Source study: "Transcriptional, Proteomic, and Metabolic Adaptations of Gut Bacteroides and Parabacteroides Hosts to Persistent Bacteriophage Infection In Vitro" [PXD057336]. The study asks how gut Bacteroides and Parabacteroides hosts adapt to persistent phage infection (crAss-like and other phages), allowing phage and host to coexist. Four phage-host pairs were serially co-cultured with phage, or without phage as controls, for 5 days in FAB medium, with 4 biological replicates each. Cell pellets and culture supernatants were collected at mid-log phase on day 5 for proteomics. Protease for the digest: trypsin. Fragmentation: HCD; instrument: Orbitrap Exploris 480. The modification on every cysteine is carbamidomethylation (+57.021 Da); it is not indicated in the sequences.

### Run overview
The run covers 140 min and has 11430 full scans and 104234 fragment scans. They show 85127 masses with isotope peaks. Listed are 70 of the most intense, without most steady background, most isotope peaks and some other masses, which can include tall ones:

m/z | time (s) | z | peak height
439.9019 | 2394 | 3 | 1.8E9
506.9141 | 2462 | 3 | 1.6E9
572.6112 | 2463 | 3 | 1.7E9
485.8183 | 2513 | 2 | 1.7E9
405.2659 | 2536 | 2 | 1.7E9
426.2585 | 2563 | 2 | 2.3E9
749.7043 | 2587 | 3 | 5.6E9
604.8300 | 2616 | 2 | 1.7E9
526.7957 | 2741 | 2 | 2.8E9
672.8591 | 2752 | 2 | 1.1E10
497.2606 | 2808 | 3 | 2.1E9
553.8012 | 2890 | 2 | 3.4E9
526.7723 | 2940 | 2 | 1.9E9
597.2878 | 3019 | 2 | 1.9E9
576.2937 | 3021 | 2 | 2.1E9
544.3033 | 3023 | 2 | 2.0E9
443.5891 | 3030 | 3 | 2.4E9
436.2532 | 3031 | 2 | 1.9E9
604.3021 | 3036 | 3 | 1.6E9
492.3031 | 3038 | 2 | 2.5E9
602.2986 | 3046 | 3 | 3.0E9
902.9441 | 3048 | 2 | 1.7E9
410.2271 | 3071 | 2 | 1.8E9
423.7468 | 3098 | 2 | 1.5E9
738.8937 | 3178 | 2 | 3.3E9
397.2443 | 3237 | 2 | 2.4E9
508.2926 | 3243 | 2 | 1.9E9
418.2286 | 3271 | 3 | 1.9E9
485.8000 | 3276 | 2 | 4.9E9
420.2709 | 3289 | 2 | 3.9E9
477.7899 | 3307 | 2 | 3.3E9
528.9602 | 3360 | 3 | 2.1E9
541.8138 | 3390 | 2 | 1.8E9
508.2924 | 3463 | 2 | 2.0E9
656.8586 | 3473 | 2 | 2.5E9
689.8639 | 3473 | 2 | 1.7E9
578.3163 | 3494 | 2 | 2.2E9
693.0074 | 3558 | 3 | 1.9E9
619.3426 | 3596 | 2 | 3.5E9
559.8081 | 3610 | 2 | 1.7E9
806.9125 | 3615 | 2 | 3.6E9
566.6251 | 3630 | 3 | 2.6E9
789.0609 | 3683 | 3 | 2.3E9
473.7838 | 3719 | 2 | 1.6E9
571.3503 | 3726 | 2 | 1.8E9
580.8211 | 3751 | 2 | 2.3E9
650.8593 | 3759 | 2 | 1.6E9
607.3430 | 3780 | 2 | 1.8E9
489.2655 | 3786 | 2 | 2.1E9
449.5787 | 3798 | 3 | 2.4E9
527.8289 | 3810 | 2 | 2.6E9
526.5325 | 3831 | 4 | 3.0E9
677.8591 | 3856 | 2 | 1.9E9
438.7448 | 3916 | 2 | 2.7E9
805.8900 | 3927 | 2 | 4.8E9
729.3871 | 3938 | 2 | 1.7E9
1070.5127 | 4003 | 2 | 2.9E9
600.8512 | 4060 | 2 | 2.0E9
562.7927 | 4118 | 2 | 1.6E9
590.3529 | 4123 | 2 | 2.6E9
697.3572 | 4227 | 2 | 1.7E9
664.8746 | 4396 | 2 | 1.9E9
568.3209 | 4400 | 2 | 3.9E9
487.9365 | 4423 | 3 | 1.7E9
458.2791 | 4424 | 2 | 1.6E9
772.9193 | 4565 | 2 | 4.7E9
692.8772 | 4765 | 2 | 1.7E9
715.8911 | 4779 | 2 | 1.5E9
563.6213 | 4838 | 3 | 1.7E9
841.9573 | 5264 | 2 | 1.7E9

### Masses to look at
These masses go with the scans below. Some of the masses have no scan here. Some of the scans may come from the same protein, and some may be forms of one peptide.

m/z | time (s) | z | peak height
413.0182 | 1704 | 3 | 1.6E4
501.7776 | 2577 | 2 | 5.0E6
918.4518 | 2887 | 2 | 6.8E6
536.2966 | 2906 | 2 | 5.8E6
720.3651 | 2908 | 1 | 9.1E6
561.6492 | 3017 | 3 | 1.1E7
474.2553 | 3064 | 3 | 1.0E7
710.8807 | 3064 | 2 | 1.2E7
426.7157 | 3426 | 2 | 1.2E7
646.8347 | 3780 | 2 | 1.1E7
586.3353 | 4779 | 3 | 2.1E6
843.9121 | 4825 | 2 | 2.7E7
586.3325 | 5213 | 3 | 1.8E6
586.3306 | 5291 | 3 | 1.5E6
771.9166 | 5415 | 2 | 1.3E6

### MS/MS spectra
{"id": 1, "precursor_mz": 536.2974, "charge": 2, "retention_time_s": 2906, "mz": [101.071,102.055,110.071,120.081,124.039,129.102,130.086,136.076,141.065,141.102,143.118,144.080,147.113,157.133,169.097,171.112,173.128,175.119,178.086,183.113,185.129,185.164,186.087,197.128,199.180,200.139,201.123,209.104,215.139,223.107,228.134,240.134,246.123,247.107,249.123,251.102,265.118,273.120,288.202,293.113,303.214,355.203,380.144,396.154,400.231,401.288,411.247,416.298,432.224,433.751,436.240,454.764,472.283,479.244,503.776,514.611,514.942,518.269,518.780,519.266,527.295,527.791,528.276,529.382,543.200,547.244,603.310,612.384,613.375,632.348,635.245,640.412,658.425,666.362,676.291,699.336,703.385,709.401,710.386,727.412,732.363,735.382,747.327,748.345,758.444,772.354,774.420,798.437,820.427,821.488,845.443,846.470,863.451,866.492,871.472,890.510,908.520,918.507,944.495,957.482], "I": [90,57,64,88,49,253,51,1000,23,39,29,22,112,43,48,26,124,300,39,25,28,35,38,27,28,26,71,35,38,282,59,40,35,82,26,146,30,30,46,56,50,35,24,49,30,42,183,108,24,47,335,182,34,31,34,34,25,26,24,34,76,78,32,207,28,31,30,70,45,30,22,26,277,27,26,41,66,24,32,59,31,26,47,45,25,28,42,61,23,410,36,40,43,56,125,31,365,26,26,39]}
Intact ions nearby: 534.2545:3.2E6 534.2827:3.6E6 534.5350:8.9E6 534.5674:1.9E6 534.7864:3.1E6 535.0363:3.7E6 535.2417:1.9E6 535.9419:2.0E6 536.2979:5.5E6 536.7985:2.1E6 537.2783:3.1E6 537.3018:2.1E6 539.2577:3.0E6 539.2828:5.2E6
Best hit: YSYEILKR [0.99]
What each peak is:
175.119	y1
303.214	y2
416.298	y3
529.382	y4
658.425	y5
821.488	y6
411.247	y6(2+)
908.520	y7
454.764	y7(2+)
251.102	b2
640.412	y5-18
890.510	y7-18
396.154	b3-18
223.107	a2
527.295	p-18(2+)
265.118	internal-YE-28
293.113	internal-YE
380.144	internal-SYE
102.055	immonium E
136.076	immonium Y
527.791	p-18(2+) iso1

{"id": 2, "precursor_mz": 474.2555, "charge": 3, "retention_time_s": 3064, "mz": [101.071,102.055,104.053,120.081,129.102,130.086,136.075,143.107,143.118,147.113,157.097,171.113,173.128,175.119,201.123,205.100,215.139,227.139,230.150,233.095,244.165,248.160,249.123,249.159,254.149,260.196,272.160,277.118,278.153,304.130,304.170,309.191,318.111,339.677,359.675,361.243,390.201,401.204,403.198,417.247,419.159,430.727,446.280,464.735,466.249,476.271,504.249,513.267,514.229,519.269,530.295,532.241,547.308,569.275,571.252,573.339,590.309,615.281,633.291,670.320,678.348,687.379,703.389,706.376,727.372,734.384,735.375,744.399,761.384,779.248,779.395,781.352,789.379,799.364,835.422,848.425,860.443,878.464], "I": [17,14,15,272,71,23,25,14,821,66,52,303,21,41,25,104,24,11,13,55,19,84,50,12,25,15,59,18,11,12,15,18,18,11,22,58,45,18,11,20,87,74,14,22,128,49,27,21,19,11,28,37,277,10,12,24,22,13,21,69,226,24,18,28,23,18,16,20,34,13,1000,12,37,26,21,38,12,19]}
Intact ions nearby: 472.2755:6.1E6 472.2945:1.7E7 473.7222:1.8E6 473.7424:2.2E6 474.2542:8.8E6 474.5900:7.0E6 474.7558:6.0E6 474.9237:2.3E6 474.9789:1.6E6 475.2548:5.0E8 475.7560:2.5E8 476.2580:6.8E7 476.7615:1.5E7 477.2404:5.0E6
Best hit: KSISNFGNVGLER [0.90]
What each peak is:
175.119	y1
417.247	y3
573.339	y5
687.379	y6
744.399	y7
530.295	b5
734.384	b7
848.425	b8
727.372	y7-17
513.267	b5-17
102.055	immonium E
120.081	immonium F
Apparently also in the isolation window: AVTMADITK (2+), giving y1 147.113, b2 171.113, y2 248.160, b3 272.160, y3 361.243, b4 403.198, y4 476.271, y5 547.308, y6 678.348, y7 779.395, y8 878.464

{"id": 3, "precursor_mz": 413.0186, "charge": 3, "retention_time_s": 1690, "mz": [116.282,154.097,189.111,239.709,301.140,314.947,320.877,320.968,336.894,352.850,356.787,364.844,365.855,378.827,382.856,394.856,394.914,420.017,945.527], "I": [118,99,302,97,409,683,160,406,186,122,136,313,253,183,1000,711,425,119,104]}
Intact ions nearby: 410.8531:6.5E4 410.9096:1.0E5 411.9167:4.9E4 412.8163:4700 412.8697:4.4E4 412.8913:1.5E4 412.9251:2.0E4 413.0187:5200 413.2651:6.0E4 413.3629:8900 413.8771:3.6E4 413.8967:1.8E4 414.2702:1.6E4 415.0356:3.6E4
Best hit: unknown

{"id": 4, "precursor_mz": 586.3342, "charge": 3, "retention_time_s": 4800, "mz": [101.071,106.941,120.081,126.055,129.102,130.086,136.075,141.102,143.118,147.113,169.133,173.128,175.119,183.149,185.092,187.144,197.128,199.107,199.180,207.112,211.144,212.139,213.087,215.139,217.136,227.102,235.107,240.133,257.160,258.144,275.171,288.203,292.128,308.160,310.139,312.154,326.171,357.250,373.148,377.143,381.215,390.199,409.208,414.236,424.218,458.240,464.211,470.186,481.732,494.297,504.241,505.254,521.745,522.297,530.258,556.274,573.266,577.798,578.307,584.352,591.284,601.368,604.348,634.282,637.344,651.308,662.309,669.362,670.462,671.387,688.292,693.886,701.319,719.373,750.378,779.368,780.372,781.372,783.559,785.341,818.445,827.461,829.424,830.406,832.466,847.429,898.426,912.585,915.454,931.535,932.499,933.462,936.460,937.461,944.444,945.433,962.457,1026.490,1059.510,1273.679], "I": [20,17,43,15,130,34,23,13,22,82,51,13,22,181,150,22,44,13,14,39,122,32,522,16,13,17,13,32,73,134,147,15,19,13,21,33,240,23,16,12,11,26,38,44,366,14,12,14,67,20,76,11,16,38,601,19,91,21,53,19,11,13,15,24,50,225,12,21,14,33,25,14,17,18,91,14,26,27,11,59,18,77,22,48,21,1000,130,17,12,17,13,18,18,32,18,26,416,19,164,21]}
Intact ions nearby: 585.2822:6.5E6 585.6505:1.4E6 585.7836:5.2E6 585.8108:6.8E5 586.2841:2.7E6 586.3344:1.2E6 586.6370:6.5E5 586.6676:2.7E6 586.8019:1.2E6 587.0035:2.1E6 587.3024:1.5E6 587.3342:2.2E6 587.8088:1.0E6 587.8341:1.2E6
Best hit: none found

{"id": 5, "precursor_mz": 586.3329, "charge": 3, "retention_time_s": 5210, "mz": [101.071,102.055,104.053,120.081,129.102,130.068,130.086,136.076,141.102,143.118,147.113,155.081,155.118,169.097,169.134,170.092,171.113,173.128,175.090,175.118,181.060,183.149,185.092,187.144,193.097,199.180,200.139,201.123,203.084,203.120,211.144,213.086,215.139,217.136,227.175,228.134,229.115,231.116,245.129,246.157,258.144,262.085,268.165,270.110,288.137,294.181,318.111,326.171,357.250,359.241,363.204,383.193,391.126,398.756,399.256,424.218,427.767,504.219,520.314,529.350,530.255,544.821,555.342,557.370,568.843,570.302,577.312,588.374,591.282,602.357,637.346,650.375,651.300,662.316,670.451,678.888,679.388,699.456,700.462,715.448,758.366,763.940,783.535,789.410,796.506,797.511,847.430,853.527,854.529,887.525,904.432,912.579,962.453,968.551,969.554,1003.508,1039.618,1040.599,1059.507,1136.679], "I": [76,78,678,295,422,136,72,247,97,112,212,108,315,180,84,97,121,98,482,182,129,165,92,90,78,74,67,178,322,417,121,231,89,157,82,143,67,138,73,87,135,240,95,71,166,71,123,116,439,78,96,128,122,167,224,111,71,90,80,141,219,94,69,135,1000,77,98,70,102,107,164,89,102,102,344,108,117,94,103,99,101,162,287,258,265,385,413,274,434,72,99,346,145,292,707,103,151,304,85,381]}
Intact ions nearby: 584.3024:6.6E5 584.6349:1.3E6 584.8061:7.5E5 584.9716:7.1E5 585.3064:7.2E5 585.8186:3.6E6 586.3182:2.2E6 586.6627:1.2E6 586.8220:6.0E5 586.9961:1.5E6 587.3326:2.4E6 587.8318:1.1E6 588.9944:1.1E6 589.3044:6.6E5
Best hit: VMGLGYPGGPIIDKLAR [0.99]
What each peak is:
175.118	y1
246.157	y2
359.241	y3
602.357	y5
715.448	y6
1039.618	y10
520.314	y10(2+)
1136.679	y11
568.843	y11(2+)
650.375	y12(2+)
678.888	y13(2+)
763.940	y15(2+)
231.116	b2
288.137	b3
203.120	a2
228.134	internal-GLG
268.165	internal-GPI
104.053	immonium M
136.076	immonium Y
679.388	y13(2+) iso1
Apparently also in the isolation window: NM[+15.9949]EIISIPLK (2+), giving y1 147.113, b2 262.085, y3 357.250, b3 391.126, y5 557.370, y6 670.451, y7 783.535, y8 912.579

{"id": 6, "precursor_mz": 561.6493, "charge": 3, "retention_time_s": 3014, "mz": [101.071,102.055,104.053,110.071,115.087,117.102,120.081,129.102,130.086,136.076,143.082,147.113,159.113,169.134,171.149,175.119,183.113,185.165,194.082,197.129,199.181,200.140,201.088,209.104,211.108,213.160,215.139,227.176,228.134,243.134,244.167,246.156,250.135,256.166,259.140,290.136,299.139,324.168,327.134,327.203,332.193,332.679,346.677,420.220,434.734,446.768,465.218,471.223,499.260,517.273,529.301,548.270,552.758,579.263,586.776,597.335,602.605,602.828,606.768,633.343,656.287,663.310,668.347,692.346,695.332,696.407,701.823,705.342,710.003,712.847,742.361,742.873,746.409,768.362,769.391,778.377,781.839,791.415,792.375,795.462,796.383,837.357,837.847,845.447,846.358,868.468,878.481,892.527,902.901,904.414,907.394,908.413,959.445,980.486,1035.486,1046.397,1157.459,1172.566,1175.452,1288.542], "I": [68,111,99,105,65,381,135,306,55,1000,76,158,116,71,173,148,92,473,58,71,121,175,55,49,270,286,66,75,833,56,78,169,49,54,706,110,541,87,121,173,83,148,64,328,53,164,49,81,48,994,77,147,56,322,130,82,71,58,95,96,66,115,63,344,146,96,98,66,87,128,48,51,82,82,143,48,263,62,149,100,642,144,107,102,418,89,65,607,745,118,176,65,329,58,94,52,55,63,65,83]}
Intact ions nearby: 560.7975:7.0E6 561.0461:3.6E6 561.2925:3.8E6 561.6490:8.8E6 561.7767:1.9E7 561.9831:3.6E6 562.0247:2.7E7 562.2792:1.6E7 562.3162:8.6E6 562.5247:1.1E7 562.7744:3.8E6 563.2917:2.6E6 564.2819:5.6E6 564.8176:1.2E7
Best hit: AHQQNIVPVVHEALK [0.90]
What each peak is:
147.113	y1
597.335	y5
696.407	y6
795.462	y7
892.527	y8
446.768	y8(2+)
209.104	b2
465.218	b4
579.263	b5
290.136	b5(2+)
692.346	b6
346.677	b6(2+)
791.415	b7
129.102	y1-18
130.086	y1-17
668.347	b12-17(2+)
101.071	immonium Q
102.055	immonium E
110.071	immonium H
Apparently also in the isolation window: VQVILECTEHKDSGMPGTSR (4+), giving y1 175.119, b2 228.134, b3 327.203, y4 420.220, y5 517.273, y9 907.394, y10 1035.486

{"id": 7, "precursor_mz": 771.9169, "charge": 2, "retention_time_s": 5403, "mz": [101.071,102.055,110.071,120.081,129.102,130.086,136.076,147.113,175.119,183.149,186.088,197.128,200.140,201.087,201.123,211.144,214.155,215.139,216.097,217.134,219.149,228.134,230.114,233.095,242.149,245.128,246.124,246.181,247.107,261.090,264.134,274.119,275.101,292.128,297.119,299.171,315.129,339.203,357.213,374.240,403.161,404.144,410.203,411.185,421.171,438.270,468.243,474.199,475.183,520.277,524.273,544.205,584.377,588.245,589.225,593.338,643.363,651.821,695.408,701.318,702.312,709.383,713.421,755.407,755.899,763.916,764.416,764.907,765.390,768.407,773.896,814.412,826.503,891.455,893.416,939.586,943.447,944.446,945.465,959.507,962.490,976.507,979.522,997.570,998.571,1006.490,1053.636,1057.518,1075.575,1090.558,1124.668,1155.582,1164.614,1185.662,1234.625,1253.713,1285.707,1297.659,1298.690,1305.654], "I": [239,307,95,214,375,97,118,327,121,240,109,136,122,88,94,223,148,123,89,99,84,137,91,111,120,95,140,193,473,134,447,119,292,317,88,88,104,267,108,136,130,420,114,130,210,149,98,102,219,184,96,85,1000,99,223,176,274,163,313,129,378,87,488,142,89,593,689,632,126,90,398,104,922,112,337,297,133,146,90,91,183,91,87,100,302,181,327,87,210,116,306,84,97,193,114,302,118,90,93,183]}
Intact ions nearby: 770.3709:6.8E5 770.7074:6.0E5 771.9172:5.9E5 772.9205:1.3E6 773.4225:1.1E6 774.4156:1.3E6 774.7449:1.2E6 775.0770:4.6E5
Best hit: unassigned

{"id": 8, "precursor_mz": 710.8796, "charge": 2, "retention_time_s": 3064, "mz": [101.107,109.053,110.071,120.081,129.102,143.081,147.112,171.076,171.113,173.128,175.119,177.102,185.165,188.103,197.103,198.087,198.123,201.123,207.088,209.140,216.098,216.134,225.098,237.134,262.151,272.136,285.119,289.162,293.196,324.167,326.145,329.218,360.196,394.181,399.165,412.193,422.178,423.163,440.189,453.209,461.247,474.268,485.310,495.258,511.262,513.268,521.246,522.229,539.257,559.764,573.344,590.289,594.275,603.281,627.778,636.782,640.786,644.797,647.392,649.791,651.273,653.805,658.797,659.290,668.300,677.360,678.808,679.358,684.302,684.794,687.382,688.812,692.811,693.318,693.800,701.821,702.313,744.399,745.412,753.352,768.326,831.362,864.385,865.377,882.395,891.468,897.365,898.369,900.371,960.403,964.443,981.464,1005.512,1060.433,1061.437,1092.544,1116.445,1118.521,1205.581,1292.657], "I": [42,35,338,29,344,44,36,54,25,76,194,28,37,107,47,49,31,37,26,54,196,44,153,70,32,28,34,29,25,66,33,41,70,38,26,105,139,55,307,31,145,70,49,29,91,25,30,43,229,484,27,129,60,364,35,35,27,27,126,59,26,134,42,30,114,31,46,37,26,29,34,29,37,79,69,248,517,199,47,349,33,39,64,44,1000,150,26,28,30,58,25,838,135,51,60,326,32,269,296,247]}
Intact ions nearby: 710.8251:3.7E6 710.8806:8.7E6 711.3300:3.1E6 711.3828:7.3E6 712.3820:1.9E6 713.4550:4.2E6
Same neutral mass as scan 2, in a different charge state and at about the same time. Recurring here: scan 2's y1, y6 and y7.
Best hit: KSISNFGNVGLER [0.90]
What each peak is:
175.119	y1
474.268	y4
687.382	y6
744.399	y7
891.468	y8
1005.512	y9
1092.544	y10
1292.657	y12
216.134	b2
329.218	b3
677.360	b6
198.123	b2-18
513.268	b5-17
101.107	a1
120.081	immonium F

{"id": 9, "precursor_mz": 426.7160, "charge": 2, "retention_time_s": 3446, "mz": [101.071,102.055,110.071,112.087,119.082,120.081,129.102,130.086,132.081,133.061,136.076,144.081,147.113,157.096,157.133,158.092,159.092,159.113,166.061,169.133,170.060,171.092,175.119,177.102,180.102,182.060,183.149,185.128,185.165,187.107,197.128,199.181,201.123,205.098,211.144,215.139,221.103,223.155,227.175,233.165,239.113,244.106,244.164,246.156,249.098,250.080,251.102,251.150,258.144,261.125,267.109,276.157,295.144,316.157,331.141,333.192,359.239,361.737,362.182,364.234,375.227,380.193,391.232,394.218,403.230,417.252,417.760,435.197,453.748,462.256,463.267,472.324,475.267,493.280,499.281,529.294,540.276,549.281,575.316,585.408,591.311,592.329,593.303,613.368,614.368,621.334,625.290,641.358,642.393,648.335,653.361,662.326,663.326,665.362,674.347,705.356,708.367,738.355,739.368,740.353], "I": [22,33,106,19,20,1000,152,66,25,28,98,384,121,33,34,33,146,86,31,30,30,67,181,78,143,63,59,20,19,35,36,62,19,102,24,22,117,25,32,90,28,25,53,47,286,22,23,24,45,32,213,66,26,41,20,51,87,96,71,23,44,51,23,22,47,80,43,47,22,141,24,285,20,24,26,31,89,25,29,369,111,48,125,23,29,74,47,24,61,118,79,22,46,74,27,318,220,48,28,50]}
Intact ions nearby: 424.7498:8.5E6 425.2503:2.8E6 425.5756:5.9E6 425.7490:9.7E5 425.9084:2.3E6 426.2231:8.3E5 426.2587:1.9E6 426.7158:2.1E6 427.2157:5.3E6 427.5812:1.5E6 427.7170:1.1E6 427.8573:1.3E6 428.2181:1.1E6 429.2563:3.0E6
Best hit: FGWSVEK [0.99]
What each peak is:
147.113	y1
276.157	y2
375.227	y3
462.256	y4
648.335	y5
705.356	y6
205.098	b2
129.102	y1-18
130.086	y1-17
258.144	y2-18
316.157	y5-17(2+)
177.102	a2
331.141	internal-GWS
102.055	immonium E
120.081	immonium F
159.092	immonium W
Apparently also in the isolation window: EHILLAR (2+), giving y1 175.119, y2 246.156, b2 267.109, y3 359.239, b3 380.193, y4 472.324, b4 493.280, y5 585.408

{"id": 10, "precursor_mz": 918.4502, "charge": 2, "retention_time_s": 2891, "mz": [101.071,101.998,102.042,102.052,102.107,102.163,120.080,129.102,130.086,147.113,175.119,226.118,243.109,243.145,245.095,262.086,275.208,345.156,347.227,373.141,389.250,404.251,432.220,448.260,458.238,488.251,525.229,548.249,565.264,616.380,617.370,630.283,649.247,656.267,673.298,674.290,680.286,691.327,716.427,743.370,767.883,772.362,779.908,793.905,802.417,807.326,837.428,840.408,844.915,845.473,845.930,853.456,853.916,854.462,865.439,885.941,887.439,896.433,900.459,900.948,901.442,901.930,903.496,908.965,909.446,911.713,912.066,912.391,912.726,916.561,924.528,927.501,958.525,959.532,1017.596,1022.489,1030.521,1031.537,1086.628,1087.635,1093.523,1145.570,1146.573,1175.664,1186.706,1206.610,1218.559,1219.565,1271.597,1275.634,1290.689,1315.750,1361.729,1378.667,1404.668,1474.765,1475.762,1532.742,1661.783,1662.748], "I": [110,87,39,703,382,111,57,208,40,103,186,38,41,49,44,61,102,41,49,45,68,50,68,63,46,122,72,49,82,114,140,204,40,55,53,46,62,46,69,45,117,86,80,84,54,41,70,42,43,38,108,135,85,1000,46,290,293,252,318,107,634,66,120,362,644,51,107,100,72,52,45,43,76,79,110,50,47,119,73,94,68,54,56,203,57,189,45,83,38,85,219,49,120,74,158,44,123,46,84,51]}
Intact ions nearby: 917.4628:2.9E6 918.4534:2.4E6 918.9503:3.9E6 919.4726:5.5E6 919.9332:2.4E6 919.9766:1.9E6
Best hit: TAERGDIALYNAEQER [0.99]
What each peak is:
175.119	y1
432.220	y3
1022.489	y8
1093.523	y9
1206.610	y10
1378.667	y12
767.883	y13(2+)
458.238	b4
630.283	b6
743.370	b7
927.501	b9
1275.634	b12
1404.668	b13
1532.742	b14
1661.783	b15
909.446	p-18(2+)
101.071	immonium Q
Apparently also in the isolation window: EFNEEVKNIDGAVNKK (2+), giving y1 147.113, y2 275.208, y3 389.250, y6 616.380, b5 649.247, y10 1086.628, b10 1218.559

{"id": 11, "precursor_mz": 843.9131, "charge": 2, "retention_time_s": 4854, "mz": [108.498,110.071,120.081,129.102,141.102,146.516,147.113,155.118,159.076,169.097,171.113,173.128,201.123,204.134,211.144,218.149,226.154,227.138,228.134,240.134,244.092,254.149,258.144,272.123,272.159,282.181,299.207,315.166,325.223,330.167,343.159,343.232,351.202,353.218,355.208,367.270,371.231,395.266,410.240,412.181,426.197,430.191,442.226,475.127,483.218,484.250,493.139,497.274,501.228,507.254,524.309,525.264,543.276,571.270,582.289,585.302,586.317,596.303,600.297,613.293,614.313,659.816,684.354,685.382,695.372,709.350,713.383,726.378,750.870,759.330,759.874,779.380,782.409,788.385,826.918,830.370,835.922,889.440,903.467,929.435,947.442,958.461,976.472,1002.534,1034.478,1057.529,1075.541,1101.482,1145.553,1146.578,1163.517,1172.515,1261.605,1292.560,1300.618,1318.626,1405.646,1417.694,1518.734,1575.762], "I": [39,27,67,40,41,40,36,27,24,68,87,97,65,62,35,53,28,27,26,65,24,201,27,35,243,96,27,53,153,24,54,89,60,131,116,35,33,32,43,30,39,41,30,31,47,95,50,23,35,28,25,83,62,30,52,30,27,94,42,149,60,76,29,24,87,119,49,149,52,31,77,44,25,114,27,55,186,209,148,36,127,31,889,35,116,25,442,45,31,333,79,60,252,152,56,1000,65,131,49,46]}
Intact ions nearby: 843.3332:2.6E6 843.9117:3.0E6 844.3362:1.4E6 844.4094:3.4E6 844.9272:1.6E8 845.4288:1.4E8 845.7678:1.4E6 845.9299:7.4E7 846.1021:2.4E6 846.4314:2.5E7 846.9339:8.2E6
Best hit: APLIEESPLCIECR [0.90]
What each peak is:
947.442	y7
1034.478	y8
1163.517	y9
1292.560	y10
1405.646	y11
1518.734	y12
759.874	y12(2+)
169.097	b2
282.181	b3
395.266	b4
524.309	b5
929.435	y7-18
750.870	y12-18(2+)
141.102	a2
367.270	a4

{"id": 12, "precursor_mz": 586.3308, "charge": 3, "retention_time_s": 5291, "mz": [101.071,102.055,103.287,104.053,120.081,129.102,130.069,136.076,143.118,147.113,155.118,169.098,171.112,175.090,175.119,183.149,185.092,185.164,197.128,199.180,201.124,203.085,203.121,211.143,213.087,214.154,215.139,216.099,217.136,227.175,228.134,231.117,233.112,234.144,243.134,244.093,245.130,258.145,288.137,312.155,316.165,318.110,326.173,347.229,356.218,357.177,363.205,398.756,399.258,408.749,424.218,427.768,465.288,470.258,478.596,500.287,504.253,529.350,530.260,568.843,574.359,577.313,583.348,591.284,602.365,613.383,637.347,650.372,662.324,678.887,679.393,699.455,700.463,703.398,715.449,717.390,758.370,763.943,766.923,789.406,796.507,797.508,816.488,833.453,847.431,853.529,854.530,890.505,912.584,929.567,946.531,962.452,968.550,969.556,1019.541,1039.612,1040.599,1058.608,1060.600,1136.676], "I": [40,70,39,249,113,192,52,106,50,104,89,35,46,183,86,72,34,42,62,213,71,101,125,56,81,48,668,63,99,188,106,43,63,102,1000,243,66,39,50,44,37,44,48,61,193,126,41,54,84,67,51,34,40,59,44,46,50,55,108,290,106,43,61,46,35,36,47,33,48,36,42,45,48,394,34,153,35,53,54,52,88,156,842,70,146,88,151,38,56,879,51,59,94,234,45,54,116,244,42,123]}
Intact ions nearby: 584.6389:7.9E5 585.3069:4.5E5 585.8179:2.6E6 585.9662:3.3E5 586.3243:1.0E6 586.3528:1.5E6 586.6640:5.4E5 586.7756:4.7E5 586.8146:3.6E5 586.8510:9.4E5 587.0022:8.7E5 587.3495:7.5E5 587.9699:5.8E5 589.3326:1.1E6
Same precursor as scan 5. The peaks in common include that scan's y5, y6, y10, y11, y11(2+), y12(2+), y13(2+) and y15(2+).
Best hit: VMGLGYPGGPIIDKLAR [0.90]
What each peak is:
175.119	y1
602.365	y5
715.449	y6
1039.612	y10
1136.676	y11
568.843	y11(2+)
650.372	y12(2+)
678.887	y13(2+)
763.943	y15(2+)
231.117	b2
288.137	b3
203.121	a2
104.053	immonium M
136.076	immonium Y
679.393	y13(2+) iso1
Apparently also in the isolation window: IEIIENLLSK (2+), giving y1 147.113, y2 234.144, b2 243.134, y3 347.229, b3 356.218, y5 574.359, y6 703.398, y7 816.488, y8 929.567, y9 1058.608

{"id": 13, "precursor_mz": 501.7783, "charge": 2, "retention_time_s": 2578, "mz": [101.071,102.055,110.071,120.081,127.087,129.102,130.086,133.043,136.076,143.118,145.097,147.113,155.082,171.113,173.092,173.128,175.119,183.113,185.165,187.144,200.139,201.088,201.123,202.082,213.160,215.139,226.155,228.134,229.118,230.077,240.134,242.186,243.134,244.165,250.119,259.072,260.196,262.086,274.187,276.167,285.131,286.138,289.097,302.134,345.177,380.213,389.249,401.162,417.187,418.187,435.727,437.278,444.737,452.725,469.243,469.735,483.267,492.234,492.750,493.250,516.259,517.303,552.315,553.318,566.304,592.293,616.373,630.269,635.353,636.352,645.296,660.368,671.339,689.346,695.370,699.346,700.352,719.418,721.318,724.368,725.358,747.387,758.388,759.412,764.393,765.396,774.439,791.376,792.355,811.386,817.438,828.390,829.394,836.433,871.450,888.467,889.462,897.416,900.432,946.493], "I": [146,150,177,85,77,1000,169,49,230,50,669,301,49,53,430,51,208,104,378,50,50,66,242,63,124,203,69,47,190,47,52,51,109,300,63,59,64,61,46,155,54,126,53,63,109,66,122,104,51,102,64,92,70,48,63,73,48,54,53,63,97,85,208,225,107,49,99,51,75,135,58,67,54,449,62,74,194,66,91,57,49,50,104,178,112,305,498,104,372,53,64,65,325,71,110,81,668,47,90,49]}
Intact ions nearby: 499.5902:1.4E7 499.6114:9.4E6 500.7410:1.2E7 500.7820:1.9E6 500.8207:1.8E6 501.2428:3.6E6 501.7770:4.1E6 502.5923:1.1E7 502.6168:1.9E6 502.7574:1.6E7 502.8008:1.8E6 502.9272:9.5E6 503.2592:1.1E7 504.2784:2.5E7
Best hit: unknown
Part of the spectrum fits: TAEM[+15.9949]YLTR (2+), giving b2 173.092, y1 175.119, y2 276.167, b3 302.134, y3 389.249, y4 552.315, y5 699.346, y6 828.390

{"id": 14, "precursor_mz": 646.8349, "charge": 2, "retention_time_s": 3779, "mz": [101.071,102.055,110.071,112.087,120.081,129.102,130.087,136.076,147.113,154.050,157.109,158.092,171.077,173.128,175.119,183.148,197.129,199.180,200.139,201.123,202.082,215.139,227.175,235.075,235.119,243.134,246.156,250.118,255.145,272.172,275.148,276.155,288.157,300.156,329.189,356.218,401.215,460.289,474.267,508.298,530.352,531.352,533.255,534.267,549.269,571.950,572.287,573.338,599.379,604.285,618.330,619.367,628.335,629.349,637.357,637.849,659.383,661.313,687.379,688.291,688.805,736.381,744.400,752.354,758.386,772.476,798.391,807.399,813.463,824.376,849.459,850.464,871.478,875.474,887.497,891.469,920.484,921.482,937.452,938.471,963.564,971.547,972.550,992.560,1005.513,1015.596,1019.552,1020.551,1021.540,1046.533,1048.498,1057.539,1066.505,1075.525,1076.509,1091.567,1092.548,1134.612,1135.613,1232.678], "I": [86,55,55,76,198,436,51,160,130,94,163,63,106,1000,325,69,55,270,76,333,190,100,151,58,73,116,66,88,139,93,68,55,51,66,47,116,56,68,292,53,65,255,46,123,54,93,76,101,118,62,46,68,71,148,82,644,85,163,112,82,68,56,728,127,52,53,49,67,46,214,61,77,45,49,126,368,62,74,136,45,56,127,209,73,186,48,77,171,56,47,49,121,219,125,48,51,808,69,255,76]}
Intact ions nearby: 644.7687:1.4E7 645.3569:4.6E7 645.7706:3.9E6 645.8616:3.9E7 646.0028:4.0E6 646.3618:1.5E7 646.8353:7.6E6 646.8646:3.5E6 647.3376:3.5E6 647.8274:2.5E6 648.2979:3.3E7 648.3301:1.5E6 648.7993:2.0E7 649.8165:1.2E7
Relative to scan 8, this peptide measures about 128.09 Da lighter. The peaks in common include scan 8's y1, y4, y6, y7, y8, y9 and y10. Moved by the same mass: that scan's b3 to 201.123 (b2 here), b6 to 549.269 (b5 here).
Best hit: SISNFGNVGLER [0.99]
What each peak is:
175.119	y1
474.267	y4
573.338	y5
687.379	y6
744.400	y7
891.469	y8
1005.513	y9
1092.548	y10
201.123	b2
288.157	b3
549.269	b5
157.109	y1-18
158.092	y1-17
1075.525	y10-17
173.128	a2
300.156	internal-GLE
102.055	immonium E
112.087	immonium R-17
120.081	immonium F

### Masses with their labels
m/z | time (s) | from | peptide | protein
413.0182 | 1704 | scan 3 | unknown | -
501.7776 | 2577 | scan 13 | unknown | -
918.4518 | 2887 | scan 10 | TAERGDIALYNAEQER | Transcriptional regulator (A0A3E4L0K3)
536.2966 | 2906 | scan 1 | YSYEILKR | Flavin reductase family protein (A0AB37MED6)
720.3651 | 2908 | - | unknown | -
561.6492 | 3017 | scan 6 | AHQQNIVPVVHEALK | tsaD
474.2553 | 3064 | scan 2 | KSISNFGNVGLER | tRNA 2'-O-methylase (A0A6N2VQK9)
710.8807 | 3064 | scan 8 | KSISNFGNVGLER | tRNA 2'-O-methylase (A0A6N2VQK9)
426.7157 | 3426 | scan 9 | FGWSVEK | Flavin reductase family protein (A0AB37MED6)
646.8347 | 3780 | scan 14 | SISNFGNVGLER | tRNA 2'-O-methylase (A0A6N2VQK9)
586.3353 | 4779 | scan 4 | unknown | -
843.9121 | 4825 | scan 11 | APLIEESPLCIECR | Flavin reductase family protein (A0AB37MED6)
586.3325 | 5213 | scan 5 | VMGLGYPGGPIIDKLAR | tsaD
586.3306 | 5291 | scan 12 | VMGLGYPGGPIIDKLAR | tsaD
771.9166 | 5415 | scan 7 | unknown | -

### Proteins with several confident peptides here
- Scans 1, 9 and 11: 3 peptides of Flavin reductase family protein (DWZ32_07365, A0AB37MED6, Bacteroides intestinalis). These scans cover residues 55-62, 108-121 and 180-186 of its 188 residues.
- Scans 2, 8 and 14: 2 peptides of tRNA 2'-O-methylase (BILFYP9_02760, A0A6N2VQK9, Bacteroides intestinalis). These scans cover residues 157-169 of its 178 residues.
- Scans 5, 6 and 12: 2 peptides of tRNA N6-adenosine threonylcarbamoyltransferase (tsaD, Q8A997, Bacteroides thetaiotaomicron). These scans cover residues 50-64 and 177-193 of its 339 residues.